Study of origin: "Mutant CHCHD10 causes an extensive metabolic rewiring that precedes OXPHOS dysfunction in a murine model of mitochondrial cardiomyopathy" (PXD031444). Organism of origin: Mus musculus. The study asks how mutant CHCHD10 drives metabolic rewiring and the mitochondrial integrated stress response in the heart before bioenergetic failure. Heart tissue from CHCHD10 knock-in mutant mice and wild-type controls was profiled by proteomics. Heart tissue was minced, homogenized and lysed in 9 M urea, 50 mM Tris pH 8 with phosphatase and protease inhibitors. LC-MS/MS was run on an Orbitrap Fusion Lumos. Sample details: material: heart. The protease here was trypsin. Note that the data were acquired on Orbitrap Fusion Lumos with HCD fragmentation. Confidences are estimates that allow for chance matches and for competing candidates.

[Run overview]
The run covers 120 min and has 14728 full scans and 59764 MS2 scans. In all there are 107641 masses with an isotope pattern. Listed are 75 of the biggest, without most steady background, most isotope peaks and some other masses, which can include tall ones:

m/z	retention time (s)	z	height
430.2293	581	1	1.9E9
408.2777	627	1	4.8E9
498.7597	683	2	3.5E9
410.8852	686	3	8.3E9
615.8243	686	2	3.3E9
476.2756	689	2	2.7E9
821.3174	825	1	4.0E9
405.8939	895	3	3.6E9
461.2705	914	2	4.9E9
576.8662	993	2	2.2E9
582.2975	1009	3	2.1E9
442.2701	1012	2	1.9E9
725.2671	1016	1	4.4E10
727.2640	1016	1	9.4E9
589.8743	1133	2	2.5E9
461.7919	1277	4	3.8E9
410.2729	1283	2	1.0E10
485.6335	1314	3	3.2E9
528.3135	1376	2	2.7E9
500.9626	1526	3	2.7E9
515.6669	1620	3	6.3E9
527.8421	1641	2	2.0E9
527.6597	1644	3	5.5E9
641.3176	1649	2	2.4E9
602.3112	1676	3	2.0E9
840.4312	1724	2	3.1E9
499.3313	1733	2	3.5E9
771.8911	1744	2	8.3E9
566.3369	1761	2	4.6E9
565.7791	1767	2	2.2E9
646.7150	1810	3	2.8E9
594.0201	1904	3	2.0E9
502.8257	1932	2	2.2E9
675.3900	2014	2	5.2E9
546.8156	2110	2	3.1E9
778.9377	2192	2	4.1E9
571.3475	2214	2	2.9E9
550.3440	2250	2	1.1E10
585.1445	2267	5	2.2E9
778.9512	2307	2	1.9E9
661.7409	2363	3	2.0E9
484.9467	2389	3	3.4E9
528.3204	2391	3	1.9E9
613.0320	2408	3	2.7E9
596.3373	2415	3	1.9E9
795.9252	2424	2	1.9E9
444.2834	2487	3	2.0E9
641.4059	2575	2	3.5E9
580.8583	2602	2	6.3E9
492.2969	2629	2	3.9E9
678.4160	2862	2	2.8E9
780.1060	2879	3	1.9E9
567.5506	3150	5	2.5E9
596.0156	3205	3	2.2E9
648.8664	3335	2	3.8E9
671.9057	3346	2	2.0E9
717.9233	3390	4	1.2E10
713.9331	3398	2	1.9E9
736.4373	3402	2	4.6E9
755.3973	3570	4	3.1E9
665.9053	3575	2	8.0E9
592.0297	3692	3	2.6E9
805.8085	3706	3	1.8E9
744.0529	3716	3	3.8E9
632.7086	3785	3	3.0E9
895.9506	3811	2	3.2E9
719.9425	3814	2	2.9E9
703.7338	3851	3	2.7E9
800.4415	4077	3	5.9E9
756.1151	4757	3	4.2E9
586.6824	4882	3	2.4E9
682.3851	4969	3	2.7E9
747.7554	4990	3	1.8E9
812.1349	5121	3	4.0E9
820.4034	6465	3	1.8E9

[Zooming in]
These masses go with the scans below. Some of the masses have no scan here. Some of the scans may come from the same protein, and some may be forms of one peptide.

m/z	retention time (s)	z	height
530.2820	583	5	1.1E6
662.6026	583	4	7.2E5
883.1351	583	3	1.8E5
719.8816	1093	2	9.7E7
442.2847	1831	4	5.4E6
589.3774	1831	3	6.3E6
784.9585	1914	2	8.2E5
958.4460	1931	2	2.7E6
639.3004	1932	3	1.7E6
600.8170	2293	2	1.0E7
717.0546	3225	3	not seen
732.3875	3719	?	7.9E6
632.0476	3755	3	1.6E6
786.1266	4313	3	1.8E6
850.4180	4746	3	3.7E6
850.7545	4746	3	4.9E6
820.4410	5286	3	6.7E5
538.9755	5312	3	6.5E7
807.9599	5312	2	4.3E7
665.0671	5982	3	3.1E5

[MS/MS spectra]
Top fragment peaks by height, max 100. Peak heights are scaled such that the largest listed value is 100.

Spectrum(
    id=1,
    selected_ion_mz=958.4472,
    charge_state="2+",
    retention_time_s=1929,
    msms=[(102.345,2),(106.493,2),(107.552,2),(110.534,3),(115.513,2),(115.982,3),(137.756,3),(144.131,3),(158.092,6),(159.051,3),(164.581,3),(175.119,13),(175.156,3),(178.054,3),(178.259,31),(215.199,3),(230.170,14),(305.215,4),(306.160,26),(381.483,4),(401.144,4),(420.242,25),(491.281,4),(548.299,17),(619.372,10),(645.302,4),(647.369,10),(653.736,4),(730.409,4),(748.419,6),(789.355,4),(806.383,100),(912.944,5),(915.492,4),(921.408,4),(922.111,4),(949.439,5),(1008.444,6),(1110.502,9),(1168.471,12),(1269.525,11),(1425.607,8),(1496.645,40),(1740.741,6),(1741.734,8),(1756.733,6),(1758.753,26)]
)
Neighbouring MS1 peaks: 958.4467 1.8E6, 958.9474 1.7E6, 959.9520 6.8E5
Assignments: 175.119 y1 | 306.160 y2 | 806.383 y7 | 921.408 y8 | 1008.444 y9 | 1168.471 y10 | 1269.525 y11 | 1425.607 y13 | 1496.645 y14 | 420.242 b1 | 491.281 b2 | 548.299 b3 | 647.369 b4 | 748.419 b5 | 1110.502 b8 | 158.092 y1-NH3 | 645.302 y5-NH3 | 789.355 y7-NH3 | 730.409 b5-H2O | 619.372 a4 | 949.439 precursor-H2O++ | 305.215 intact tag
Possible sequences:
  (+304.21)-DAGVTC(+57.02)SDGSNLEMR (prob. 99%)

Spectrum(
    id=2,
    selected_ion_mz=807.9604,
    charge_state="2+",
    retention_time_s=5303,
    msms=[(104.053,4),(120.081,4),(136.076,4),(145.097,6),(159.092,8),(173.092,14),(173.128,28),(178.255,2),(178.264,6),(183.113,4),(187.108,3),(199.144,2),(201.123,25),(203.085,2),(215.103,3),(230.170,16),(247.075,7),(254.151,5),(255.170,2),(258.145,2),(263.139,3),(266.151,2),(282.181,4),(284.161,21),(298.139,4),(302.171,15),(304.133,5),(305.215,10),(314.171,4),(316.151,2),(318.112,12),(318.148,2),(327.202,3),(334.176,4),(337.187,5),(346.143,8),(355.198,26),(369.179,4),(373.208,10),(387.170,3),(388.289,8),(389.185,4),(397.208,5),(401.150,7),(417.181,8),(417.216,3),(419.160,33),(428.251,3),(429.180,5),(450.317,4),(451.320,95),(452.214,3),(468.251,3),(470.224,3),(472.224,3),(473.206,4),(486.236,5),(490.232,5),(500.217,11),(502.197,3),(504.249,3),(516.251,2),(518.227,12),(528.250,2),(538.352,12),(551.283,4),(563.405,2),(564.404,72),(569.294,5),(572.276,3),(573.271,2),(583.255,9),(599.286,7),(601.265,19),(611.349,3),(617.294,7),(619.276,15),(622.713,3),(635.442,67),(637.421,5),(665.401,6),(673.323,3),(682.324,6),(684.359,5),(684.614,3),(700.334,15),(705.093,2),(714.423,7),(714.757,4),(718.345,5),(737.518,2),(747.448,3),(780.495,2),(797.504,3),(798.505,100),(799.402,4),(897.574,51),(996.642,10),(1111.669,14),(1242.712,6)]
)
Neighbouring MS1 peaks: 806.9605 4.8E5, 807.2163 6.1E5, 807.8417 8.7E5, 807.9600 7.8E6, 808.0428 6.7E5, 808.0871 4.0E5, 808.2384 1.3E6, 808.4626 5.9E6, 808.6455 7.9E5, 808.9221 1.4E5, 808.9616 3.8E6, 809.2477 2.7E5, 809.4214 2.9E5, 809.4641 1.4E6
Assignments: 451.320 y1 | 564.404 y2 | 635.442 y3 | 798.505 y4 | 897.574 y5 | 996.642 y6 | 1111.669 y7 | 1242.712 y8 | 201.123 b2 | 302.171 b3 | 373.208 b4 | 504.249 b5 | 619.276 b6 | 718.345 b7 | 780.495 y4-H2O | 183.113 b2-H2O | 284.161 b3-H2O | 355.198 b4-H2O | 486.236 b5-H2O | 601.265 b6-H2O | 700.334 b7-H2O | 799.402 b8-H2O | 173.128 a2 | 145.097 TA-CO internal | 173.092 TA internal | 187.108 DV-CO internal | 199.144 VV internal | 203.085 AM internal | 215.103 DV internal | 247.075 MD internal | 263.139 VY internal | 304.133 TAM internal | 314.171 DVV internal | 318.112 AMD internal | 334.176 VYA internal | 346.143 MDV internal | 417.181 AMDV internal | 419.160 TAMD internal | 104.053 Imm-M | 136.076 Imm-Y | 305.215 intact tag
Possible sequences:
  TVTAMDVVYALK(+304.21) (prob. 99%)

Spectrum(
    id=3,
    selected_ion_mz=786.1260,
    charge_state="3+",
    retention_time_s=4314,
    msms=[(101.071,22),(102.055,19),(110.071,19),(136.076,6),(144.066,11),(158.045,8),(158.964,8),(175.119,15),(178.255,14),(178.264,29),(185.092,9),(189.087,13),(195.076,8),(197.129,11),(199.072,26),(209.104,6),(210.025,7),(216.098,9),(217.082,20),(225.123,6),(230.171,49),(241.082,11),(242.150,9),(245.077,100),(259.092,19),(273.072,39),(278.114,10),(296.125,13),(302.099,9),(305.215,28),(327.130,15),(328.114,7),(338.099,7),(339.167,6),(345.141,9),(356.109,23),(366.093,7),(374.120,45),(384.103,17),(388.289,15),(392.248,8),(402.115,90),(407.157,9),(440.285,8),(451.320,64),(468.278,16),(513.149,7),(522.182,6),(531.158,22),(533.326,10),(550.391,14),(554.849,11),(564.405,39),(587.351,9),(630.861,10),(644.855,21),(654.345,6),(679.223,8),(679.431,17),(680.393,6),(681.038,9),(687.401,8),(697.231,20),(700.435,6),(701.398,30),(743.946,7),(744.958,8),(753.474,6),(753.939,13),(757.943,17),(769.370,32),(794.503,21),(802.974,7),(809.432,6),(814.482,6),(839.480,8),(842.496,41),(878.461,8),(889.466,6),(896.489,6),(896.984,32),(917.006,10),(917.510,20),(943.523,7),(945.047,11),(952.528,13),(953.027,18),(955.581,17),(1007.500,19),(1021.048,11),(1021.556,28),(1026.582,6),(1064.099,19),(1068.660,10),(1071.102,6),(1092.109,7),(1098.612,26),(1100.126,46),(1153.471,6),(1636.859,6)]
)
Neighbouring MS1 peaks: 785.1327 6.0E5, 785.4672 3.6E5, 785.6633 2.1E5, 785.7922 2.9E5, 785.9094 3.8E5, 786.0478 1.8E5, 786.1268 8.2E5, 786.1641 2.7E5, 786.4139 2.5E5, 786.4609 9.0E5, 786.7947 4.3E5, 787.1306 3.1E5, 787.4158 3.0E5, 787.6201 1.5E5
Assignments: 451.320 y1 | 564.405 y2 | 679.431 y3 | 842.496 y4 | 955.581 y5 | 1068.660 y6 | 794.503 y8++ | 945.047 y11++ | 468.278 b1 | 654.345 b3 | 769.370 b4 | 644.855 b6++ | 701.398 b7++ | 757.943 b8++ | 896.984 b10++ | 440.285 a1 | 302.099 GED internal | 102.055 Imm-E | 136.076 Imm-Y | 305.215 intact tag
Possible sequences:
  (+304.21)-YGEDSK(+304.21)LIYDLK(+304.21) (prob. 99%)

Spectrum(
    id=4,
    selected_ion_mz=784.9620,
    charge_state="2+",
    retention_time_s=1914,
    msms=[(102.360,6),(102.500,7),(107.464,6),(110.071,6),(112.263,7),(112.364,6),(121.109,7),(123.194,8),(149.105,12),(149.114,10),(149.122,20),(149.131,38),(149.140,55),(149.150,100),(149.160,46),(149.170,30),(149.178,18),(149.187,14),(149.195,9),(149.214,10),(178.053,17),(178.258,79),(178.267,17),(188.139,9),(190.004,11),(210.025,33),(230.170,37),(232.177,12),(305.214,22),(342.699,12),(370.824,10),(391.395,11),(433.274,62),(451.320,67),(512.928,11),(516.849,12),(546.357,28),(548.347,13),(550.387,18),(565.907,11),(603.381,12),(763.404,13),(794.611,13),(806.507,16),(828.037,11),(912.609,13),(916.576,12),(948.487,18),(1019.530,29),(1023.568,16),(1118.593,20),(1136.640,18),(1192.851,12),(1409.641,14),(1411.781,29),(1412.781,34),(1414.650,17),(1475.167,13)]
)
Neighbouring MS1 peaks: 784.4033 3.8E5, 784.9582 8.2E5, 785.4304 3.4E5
Assignments: 451.320 y1 | 550.387 y2 | 806.507 y5 | 1023.568 y7 | 1136.640 y8 | 433.274 b1 | 546.357 b2 | 603.381 b3 | 763.404 b4 | 948.487 b6 | 1019.530 b7 | 1118.593 b8 | 305.214 intact tag
Possible sequences:
  (+304.21)-QLGC(+57.02)GQAVK(+304.21) (prob. 99%)

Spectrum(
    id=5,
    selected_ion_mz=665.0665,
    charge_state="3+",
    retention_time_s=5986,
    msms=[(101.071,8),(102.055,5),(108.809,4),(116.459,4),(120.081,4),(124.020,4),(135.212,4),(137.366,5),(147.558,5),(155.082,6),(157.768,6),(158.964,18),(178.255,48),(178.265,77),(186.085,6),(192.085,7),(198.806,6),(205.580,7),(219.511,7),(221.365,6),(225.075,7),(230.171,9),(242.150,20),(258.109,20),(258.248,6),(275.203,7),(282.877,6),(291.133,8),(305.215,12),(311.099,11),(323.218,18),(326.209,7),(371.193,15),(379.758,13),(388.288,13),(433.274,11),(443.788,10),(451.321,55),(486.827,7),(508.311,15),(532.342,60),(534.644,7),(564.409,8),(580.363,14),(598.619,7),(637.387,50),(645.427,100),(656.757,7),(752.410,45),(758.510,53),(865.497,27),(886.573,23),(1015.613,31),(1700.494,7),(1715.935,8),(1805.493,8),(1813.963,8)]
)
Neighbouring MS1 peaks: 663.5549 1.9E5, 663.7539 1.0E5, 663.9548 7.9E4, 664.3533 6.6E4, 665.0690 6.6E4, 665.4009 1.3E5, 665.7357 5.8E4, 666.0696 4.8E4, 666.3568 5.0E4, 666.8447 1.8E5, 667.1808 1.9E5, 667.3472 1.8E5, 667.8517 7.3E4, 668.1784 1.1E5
Assignments: 451.321 y1 | 580.363 y2 | 637.387 y3 | 752.410 y4 | 865.497 y5 | 433.274 b1 | 532.342 b2 | 645.427 b3 | 758.510 b4 | 886.573 b5 | 1015.613 b6 | 242.150 LQ internal | 258.109 QE internal | 371.193 LQE internal | 101.071 Imm-Q | 102.055 Imm-E | 305.215 intact tag
Possible sequences:
  (+304.21)-QVILQELLDGEK(+304.21) (prob. 99%)

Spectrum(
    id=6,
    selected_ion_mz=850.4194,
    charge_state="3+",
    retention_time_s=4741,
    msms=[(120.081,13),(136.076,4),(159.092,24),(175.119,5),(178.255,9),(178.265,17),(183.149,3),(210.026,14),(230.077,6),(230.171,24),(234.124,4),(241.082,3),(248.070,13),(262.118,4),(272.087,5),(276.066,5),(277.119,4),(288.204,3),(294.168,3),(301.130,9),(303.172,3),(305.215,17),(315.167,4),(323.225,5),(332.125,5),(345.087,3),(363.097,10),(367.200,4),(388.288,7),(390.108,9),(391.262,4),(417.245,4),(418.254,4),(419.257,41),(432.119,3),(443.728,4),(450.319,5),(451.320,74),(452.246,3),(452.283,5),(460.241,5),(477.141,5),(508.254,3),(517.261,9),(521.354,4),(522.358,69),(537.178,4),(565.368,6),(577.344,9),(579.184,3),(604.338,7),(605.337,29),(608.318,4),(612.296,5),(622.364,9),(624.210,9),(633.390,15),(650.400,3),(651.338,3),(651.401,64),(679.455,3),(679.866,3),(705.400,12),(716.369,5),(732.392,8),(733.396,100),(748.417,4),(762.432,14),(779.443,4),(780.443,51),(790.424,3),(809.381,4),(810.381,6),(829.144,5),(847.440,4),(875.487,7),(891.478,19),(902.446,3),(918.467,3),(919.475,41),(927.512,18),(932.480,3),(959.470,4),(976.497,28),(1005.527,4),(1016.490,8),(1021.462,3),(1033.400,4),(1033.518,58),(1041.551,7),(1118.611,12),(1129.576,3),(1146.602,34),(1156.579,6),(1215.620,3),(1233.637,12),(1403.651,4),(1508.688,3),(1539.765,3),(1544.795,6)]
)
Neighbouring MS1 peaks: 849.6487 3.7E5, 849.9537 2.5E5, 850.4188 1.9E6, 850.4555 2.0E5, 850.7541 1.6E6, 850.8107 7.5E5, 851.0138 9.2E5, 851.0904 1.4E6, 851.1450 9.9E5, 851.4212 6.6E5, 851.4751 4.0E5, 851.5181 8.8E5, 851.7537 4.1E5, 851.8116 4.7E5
Assignments: 451.320 y1 | 522.358 y2 | 651.401 y3 | 780.443 y4 | 927.512 y5 | 1041.551 y6 | 1156.579 y7 | 1403.651 y9 | 419.257 b1 | 605.337 b2 | 733.396 b3 | 919.475 b4 | 976.497 b5 | 1033.518 b6 | 1146.602 b7 | 1233.637 b8 | 1508.688 b10 | 633.390 y3-H2O | 762.432 y4-H2O | 716.369 b3-NH3 | 902.446 b4-NH3 | 959.470 b5-NH3 | 1016.490 b6-NH3 | 1129.576 b7-NH3 | 1215.620 b8-H2O | 391.262 a1 | 577.344 a2 | 705.400 a3 | 891.478 a4 | 1005.527 a6 | 1118.611 a7 | 230.077 DN internal | 234.124 NF-CO internal | 248.070 SC(+57.02) internal | 262.118 NF internal | 276.066 C(+57.02)D internal | 277.119 FE internal | 301.130 WGG internal | 315.167 GGLS internal | 345.087 SC(+57.02)D-H2O internal | 363.097 SC(+57.02)D internal | 390.108 C(+57.02)DN internal | 477.141 SC(+57.02)DN internal | 537.178 C(+57.02)DNF internal | 120.081 Imm-F | 159.092 Imm-W | 305.215 intact tag
Possible sequences:
  (+304.21)-NWQWGGLSC(+57.02)DNFEEAK(+304.21) (prob. 99%)

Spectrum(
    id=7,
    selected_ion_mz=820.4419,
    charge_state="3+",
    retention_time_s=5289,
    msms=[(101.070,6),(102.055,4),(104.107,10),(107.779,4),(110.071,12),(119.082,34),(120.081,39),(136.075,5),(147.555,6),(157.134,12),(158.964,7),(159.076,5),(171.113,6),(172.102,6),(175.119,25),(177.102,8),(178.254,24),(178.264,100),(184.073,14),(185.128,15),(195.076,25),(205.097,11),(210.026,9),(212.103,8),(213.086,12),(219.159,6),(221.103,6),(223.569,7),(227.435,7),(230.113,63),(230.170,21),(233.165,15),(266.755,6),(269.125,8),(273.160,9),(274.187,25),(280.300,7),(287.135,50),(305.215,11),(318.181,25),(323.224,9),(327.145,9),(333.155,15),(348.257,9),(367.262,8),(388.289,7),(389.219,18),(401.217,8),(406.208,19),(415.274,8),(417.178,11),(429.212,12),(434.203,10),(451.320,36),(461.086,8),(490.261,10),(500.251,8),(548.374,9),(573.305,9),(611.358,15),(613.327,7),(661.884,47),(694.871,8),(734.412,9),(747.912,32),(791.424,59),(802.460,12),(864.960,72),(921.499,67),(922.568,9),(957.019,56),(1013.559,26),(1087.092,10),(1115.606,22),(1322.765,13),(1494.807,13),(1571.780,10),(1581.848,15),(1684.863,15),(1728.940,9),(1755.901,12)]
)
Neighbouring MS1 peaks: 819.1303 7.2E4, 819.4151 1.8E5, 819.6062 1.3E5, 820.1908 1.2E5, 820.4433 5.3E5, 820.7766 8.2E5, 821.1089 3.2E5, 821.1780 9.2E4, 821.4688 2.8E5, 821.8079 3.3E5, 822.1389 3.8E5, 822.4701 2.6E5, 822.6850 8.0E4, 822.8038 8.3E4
Assignments: 175.119 y1 | 274.187 y2 | 490.261 y4 | 922.568 y5 | 611.358 y8++ | 1322.765 y9 | 661.884 y9++ | 1494.807 y11 | 747.912 y11++ | 1581.848 y12 | 791.424 y12++ | 864.960 y13++ | 921.499 y14++ | 957.019 y15++ | 1013.559 y16++ | 1087.092 y17++ | 1115.606 y18++ | 230.113 b2 | 287.135 b3 | 434.203 b4 | 212.103 b2-H2O | 213.086 b2-NH3 | 269.125 b3-H2O | 417.178 b4-NH3 | 406.208 a4 | 157.134 LA-CO internal | 159.076 TG internal | 177.102 GF-CO internal | 185.128 LA internal | 205.097 GF internal | 318.181 GFL internal | 333.155 QGF internal | 389.219 GFLA internal | 101.070 Imm-Q | 102.055 Imm-E | 120.081 Imm-F | 305.215 intact tag
Possible sequences:
  TQGFLALFSGDTGEIK(+304.21)SEVR (prob. 99%)

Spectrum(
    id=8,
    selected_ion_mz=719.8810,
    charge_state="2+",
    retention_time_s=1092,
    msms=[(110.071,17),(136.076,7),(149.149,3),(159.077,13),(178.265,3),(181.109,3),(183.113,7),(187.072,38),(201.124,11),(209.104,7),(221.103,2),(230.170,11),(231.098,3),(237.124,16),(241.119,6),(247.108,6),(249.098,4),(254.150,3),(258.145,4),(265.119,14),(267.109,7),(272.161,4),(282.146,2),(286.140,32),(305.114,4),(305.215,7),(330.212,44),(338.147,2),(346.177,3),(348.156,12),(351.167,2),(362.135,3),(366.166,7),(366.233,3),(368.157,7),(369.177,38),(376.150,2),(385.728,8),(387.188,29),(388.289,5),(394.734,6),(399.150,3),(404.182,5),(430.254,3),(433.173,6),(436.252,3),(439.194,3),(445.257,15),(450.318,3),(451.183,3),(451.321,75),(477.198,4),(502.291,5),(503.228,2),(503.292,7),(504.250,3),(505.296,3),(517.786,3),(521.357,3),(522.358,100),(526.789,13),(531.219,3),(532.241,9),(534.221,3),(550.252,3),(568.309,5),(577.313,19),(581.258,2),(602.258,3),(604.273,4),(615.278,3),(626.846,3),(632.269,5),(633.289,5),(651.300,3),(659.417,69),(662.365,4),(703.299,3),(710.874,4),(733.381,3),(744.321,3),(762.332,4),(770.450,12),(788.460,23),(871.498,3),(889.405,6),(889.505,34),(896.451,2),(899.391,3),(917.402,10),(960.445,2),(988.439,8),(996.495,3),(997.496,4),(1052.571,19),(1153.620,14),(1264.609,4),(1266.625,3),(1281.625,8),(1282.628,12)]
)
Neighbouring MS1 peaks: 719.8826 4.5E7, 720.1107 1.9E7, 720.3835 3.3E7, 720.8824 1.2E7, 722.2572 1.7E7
Assignments: 451.321 y1 | 522.358 y2 | 659.417 y3 | 788.460 y4 | 889.505 y5 | 445.257 y5++ | 1052.571 y6 | 526.789 y6++ | 1153.620 y7 | 577.313 y7++ | 626.846 y8++ | 662.365 y9++ | 187.072 b2 | 286.140 b3 | 387.188 b4 | 550.252 b5 | 651.300 b6 | 917.402 b8 | 988.439 b9 | 770.450 y4-H2O | 871.498 y5-H2O | 436.252 y5-H2O++ | 517.786 y6-H2O++ | 568.309 y7-H2O++ | 369.177 b4-H2O | 532.241 b5-H2O | 633.289 b6-H2O | 762.332 b7-H2O | 899.391 b8-H2O | 159.077 a2 | 258.145 a3 | 889.405 a8 | 960.445 a9 | 710.874 precursor-H2O++ | 181.109 HA-CO internal | 183.113 VT-H2O internal | 201.124 VT internal | 209.104 HA internal | 231.098 TE internal | 237.124 TY-CO internal | 247.108 TY-H2O internal | 249.098 EH-H2O internal | 254.150 AVT-H2O internal | 265.119 TY internal | 267.109 EH internal | 272.161 AVT internal | 338.147 EHA internal | 348.156 TYT-H2O internal | 366.166 TYT internal | 368.157 TEH internal | 439.194 TEHA internal | 531.219 YTEH internal | 110.071 Imm-H | 136.076 Imm-Y | 305.215 intact tag
Possible sequences:
  DAVTYTEHAK(+304.21) (prob. 99%)

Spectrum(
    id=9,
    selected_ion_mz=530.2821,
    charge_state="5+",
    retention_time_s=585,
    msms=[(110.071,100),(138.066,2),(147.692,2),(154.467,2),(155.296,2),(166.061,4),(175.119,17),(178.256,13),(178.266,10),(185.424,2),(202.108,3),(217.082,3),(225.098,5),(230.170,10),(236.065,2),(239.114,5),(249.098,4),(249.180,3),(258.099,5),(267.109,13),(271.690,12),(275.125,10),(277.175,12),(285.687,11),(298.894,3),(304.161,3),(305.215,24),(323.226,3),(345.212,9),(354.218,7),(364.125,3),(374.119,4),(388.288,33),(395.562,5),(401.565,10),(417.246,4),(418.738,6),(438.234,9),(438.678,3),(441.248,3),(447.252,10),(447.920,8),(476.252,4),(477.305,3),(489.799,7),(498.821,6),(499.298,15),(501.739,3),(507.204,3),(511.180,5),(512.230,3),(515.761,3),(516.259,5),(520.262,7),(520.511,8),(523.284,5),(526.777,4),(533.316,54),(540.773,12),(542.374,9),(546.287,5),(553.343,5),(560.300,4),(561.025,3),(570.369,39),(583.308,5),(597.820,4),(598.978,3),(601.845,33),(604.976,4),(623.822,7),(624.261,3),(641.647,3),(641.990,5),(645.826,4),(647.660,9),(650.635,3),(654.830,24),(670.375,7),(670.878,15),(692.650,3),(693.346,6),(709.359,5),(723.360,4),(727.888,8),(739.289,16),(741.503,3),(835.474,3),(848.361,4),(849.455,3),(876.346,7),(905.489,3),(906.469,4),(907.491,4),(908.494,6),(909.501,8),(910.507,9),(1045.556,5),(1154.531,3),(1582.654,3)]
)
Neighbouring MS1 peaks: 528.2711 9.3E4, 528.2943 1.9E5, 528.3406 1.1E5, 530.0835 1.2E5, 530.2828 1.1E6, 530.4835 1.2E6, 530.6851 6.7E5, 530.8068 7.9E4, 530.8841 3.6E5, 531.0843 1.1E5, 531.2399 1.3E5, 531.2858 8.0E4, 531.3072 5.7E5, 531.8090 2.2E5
Assignments: 175.119 y1 | 304.161 y2 | 417.246 y3 | 546.287 y4 | 489.799 y5++ | 533.316 y6++ | 601.845 y7++ | 401.565 y7+++ | 670.375 y8++ | 447.252 y8+++ | 727.888 y9++ | 523.284 y10+++ | 906.469 y12++ | 647.660 y13+++ | 693.346 y14+++ | 570.369 b2 | 285.687 b2++ | 354.218 b3++ | 418.738 b4++ | 476.252 b5++ | 540.773 b6++ | 654.830 b8++ | 723.360 b9++ | 553.343 b2-NH3 | 277.175 b2-NH3++ | 345.212 b3-H2O++ | 645.826 b8-H2O++ | 542.374 a2 | 225.098 HS internal | 239.114 HE-CO internal | 249.098 HE-H2O internal | 267.109 HE internal | 275.125 HH internal | 374.119 EDE internal | 511.180 HEDE internal | 110.071 Imm-H | 305.215 intact tag
Possible sequences:
  K(+304.21)HHEDEIDHHSK(+304.21)EIER (prob. 98%)

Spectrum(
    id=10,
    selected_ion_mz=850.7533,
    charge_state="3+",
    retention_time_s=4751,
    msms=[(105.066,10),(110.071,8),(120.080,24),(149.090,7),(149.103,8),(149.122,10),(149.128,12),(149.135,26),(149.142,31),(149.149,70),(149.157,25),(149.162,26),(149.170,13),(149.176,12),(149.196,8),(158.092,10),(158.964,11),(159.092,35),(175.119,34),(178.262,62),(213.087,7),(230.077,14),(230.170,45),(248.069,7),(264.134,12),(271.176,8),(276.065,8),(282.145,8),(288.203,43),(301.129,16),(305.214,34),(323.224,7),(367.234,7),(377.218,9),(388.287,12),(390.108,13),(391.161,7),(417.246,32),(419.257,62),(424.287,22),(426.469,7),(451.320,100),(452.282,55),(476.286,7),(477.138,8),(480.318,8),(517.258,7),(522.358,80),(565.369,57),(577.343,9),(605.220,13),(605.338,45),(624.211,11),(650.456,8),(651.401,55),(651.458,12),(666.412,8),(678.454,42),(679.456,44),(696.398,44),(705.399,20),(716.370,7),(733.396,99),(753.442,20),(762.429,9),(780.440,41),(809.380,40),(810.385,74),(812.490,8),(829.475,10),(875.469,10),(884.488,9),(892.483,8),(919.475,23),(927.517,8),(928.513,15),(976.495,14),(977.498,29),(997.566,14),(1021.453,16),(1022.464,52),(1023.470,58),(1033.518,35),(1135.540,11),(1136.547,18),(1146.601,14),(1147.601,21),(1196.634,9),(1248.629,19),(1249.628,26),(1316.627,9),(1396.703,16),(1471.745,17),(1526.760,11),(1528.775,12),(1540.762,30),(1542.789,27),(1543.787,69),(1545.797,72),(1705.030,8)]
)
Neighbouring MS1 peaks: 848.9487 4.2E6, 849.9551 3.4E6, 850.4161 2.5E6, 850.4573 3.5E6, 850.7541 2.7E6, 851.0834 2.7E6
Assignments: 451.320 y1 | 522.358 y2 | 651.401 y3 | 780.440 y4 | 927.517 y5 | 419.257 b1 | 605.338 b2 | 733.396 b3 | 919.475 b4 | 976.495 b5 | 1033.518 b6 | 1146.601 b7 | 762.429 y4-H2O | 716.370 b3-NH3 | 577.343 a2 | 705.399 a3 | 301.129 WGG internal | 390.108 C(+57.02)DN internal | 391.161 NFE internal | 477.138 SC(+57.02)DN internal | 120.080 Imm-F | 159.092 Imm-W | 305.214 intact tag | 928.513 y5 isotope | 977.498 b5 isotope | 1147.601 b7 isotope
Possible sequences:
  (+304.21)-NWQWGGLSC(+57.02)DNFEEAK(+304.21) with an M+1 precursor (prob. 99%)

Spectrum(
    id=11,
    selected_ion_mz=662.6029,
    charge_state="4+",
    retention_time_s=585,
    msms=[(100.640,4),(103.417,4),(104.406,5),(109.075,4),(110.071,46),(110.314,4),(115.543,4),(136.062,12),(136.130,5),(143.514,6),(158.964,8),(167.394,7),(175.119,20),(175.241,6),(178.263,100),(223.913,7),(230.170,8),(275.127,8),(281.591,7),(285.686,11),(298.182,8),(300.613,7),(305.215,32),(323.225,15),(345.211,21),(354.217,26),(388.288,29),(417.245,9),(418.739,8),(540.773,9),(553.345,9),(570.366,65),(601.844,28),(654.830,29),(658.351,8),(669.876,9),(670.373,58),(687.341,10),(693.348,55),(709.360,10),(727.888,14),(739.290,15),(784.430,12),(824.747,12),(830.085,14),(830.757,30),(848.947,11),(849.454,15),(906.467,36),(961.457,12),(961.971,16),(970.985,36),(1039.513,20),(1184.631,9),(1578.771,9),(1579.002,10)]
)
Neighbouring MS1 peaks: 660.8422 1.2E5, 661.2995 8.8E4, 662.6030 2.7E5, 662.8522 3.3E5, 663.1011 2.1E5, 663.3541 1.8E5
Same neutral mass as scan 9, in a different charge state and at about the same time. Recurring here: scan 9's b8++, y1, y3, y7++, y8++, y9++, y12++ and y14+++.
Assignments: 175.119 y1 | 417.245 y3 | 601.844 y7++ | 670.373 y8++ | 727.888 y9++ | 784.430 y10++ | 848.947 y11++ | 906.467 y12++ | 970.985 y13++ | 1039.513 y14++ | 693.348 y14+++ | 570.366 b2 | 285.686 b2++ | 354.217 b3++ | 418.739 b4++ | 540.773 b6++ | 654.830 b8++ | 961.971 y13-H2O++ | 553.345 b2-NH3 | 345.211 b3-H2O++ | 658.351 precursor-NH3++++ | 275.127 HH internal | 110.071 Imm-H | 305.215 intact tag | 849.454 y11++ isotope
Possible sequences:
  K(+304.21)HHEDEIDHHSK(+304.21)EIER (prob. 98%)

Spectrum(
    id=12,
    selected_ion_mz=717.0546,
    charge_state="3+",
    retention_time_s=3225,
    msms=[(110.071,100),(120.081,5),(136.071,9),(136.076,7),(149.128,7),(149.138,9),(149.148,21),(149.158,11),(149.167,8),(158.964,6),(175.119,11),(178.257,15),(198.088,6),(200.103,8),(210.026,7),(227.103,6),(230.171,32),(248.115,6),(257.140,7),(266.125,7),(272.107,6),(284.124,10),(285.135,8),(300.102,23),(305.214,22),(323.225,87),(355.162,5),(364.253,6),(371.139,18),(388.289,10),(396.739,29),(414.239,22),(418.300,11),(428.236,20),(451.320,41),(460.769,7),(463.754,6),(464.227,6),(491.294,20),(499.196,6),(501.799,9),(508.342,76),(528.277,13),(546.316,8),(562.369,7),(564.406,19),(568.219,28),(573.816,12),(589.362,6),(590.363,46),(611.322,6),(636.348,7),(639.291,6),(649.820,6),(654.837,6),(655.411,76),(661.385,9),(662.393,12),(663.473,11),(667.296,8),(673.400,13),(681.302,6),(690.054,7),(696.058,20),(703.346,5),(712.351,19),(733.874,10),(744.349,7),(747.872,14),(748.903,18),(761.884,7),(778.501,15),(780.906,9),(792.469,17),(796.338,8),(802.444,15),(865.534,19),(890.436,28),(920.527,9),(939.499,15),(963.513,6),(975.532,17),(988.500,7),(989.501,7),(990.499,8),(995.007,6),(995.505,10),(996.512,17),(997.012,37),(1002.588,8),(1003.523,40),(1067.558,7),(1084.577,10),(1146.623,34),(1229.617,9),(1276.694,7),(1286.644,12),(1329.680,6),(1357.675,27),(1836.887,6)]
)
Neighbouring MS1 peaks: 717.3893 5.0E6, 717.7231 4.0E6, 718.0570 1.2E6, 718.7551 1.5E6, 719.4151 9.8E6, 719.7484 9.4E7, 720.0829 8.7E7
Assignments: 451.320 y1 | 508.342 y2 | 655.411 y3 | 792.469 y4 | 396.739 y4++ | 920.527 y6 | 460.769 y6++ | 1146.623 y8 | 573.816 y8++ | 890.436 b6 | 1003.523 b7 | 1229.617 b9 | 1286.644 b10 | 1357.675 b11 | 747.872 b12++ | 975.532 a7 | 1329.680 a11 | 266.125 GAH internal | 284.124 PEG internal | 355.162 PEGA internal | 639.291 PEGAHF internal | 110.071 Imm-H | 120.081 Imm-F | 305.214 intact tag
Possible sequences:
  (+304.21)-C(+57.02)GVAQ(-17.03)SIPEGAHFGK(+304.21) (prob. 70%)

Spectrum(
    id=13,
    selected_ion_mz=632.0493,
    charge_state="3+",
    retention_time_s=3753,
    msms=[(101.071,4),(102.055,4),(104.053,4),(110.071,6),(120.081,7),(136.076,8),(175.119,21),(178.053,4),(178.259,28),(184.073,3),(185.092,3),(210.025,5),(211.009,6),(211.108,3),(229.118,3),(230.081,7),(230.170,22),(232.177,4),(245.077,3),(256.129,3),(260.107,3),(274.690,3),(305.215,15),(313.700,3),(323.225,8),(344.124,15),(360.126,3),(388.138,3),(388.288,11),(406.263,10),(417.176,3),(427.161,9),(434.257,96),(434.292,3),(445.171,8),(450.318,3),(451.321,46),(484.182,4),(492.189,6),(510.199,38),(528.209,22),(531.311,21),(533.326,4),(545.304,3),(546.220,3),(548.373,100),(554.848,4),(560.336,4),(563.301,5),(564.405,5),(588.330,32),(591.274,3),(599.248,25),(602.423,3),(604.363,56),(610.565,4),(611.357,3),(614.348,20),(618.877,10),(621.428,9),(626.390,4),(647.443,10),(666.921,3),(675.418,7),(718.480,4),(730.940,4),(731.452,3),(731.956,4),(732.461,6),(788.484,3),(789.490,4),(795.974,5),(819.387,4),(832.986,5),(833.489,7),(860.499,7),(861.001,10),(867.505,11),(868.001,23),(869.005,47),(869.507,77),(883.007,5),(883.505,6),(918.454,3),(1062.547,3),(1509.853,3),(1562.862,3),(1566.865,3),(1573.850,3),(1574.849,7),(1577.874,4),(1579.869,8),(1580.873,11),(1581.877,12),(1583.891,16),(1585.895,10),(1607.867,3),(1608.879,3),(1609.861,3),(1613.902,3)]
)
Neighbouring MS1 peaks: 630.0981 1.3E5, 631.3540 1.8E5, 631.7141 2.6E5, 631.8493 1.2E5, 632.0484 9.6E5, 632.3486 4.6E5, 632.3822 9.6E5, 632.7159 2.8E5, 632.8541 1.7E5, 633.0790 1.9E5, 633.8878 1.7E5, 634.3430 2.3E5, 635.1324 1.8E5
Assignments: 175.119 y1 | 545.304 y4 | 730.940 y9++ | 434.257 b1 | 563.301 b2 | 554.848 b4++ | 618.877 b5++ | 675.418 b6++ | 731.956 b7++ | 406.263 a1 | 101.071 Imm-Q | 102.055 Imm-E | 305.215 intact tag | 732.461 b7++ isotope
Possible sequences:
  (+304.21)-EELK(+304.21)QILQER (prob. 99%)

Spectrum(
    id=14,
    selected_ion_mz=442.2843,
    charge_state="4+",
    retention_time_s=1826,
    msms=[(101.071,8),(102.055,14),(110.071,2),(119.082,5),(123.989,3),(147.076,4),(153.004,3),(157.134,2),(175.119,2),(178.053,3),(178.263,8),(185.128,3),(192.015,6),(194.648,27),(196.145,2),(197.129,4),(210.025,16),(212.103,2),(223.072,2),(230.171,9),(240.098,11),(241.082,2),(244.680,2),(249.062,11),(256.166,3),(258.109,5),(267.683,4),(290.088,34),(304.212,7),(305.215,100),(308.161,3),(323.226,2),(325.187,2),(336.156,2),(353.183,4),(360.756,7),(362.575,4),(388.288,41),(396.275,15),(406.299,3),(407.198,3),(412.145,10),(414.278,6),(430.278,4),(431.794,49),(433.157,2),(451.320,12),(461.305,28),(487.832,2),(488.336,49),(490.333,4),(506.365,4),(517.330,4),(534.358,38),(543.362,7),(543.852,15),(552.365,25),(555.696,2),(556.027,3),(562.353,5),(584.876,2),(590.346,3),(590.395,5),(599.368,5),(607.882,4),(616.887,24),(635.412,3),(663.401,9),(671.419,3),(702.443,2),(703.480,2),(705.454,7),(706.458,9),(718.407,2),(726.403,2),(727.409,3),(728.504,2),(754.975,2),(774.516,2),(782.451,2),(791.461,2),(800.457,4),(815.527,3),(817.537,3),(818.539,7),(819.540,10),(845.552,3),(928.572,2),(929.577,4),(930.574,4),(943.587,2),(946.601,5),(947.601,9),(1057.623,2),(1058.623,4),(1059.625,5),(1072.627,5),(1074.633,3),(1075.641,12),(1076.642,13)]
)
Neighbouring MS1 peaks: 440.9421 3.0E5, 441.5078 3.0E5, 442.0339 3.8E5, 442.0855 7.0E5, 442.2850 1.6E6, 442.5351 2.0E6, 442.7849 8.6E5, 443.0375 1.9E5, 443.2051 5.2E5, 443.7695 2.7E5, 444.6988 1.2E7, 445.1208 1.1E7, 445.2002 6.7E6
Assignments: 451.320 y1 | 304.212 y2++ | 360.756 y3++ | 396.275 y4++ | 431.794 y5++ | 488.336 y6++ | 552.365 y7++ | 616.887 y8++ | 555.696 y9+++ | 534.358 b2 | 267.683 b2++ | 663.401 b3 | 791.461 b4 | 590.395 y2-NH3 | 703.480 y3-NH3 | 774.516 y4-NH3 | 845.552 y5-NH3 | 543.852 y7-NH3++ | 607.882 y8-H2O++ | 517.330 b2-NH3 | 506.365 a2 | 635.412 a3 | 256.166 LAA internal | 101.071 Imm-Q | 102.055 Imm-E | 305.215 intact tag | 556.027 y9+++ isotope
Possible sequences:
  TK(+304.21)EQLAALRK(+304.21) (prob. 99%)

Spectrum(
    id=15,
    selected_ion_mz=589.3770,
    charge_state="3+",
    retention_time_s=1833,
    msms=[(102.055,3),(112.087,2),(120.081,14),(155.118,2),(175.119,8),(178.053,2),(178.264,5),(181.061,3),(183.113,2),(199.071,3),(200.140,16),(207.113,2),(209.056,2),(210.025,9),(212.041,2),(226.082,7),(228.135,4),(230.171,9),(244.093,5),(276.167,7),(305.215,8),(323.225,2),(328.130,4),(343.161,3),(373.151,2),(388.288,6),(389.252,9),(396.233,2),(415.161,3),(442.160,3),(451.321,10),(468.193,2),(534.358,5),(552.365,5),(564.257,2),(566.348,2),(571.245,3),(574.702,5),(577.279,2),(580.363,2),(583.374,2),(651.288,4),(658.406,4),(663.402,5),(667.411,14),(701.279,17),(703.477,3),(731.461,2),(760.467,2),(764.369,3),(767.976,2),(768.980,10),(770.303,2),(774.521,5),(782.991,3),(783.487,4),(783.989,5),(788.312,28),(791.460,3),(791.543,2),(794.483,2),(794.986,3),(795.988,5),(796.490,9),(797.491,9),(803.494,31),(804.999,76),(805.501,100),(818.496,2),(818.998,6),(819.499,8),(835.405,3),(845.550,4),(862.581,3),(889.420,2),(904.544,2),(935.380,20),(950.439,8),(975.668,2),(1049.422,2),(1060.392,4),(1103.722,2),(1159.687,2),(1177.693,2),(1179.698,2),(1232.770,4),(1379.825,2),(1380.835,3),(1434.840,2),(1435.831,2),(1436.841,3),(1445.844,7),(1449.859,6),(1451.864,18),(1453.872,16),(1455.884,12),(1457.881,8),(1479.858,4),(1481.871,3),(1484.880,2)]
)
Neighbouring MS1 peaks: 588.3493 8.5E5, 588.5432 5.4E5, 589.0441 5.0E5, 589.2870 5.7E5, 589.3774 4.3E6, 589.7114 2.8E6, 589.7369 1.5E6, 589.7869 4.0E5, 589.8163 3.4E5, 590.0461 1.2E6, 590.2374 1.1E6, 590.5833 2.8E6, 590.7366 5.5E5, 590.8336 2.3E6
Same neutral mass as scan 14, in a different charge state and at about the same time. Shared peaks include scan 14's b2, b3, b4, y1 and y7++.
Assignments: 451.321 y1 | 791.543 y4 | 862.581 y5 | 975.668 y6 | 1103.722 y7 | 552.365 y7++ | 1232.770 y8 | 534.358 b2 | 663.402 b3 | 791.460 b4 | 396.233 b4++ | 904.544 b5 | 658.406 b9++ | 703.477 y3-NH3 | 774.521 y4-NH3 | 845.550 y5-NH3 | 583.374 precursor-H2O+++ | 102.055 Imm-E | 112.087 Imm-R-NH3 | 305.215 intact tag
Possible sequences:
  TK(+304.21)EQLAALRK(+304.21) (prob. 90%)

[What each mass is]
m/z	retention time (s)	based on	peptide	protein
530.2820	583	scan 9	K(+304.21)HHEDEIDHHSK(+304.21)EIER	Atp5if1
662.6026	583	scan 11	K(+304.21)HHEDEIDHHSK(+304.21)EIER	Atp5if1
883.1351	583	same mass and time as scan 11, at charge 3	K(+304.21)HHEDEIDHHSK(+304.21)EIER	Atp5if1
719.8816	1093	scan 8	DAVTYTEHAK(+304.21)	H4c1
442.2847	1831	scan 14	TK(+304.21)EQLAALRK(+304.21)	Atp5if1
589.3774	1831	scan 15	TK(+304.21)EQLAALRK(+304.21)	Atp5if1
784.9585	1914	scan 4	(+304.21)-QLGC(+57.02)GQAVK(+304.21)	Cd163
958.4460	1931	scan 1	(+304.21)-DAGVTC(+57.02)SDGSNLEMR	Cd163
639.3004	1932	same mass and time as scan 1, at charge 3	(+304.21)-DAGVTC(+57.02)SDGSNLEMR	Cd163
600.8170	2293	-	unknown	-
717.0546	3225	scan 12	(+304.21)-C(+57.02)GVAQ(-17.03)SIPEGAHFGK(+304.21) (uncertain)	Cd163, if the peptide is right
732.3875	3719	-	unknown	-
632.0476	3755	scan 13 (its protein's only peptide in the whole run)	(+304.21)-EELK(+304.21)QILQER	Rilp (rests on one peptide)
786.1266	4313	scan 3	(+304.21)-YGEDSK(+304.21)LIYDLK(+304.21)	Hars1
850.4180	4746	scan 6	(+304.21)-NWQWGGLSC(+57.02)DNFEEAK(+304.21)	Cd163
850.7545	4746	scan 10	(+304.21)-NWQWGGLSC(+57.02)DNFEEAK(+304.21) with an M+1 precursor	Cd163
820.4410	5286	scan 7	TQGFLALFSGDTGEIK(+304.21)SEVR	Ruvbl2
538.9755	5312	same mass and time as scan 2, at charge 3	TVTAMDVVYALK(+304.21)	H4c1
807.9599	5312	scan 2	TVTAMDVVYALK(+304.21)	H4c1
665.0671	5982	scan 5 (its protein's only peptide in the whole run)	(+304.21)-QVILQELLDGEK(+304.21)	Wdfy4 (rests on one peptide)

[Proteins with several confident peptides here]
- Scans 1, 4, 6 and 10: 3 peptides of Scavenger receptor cysteine-rich type 1 protein M130 (Cd163, Q2VLH6). These scans cover residues 144-158, 453-468 and 970-978 of its 1121 residues. Scan 12 may belong here too.
- Scans 2 and 8: 2 peptides of Histone H4 (H4c1, P62806). These scans cover residues 69-78 and 81-92 of its 103 residues.
- Scans 9, 11, 14 and 15: 2 peptides of ATPase inhibitor, mitochondrial (Atp5if1, O35143). These scans cover residues 63-87 of its 106 residues.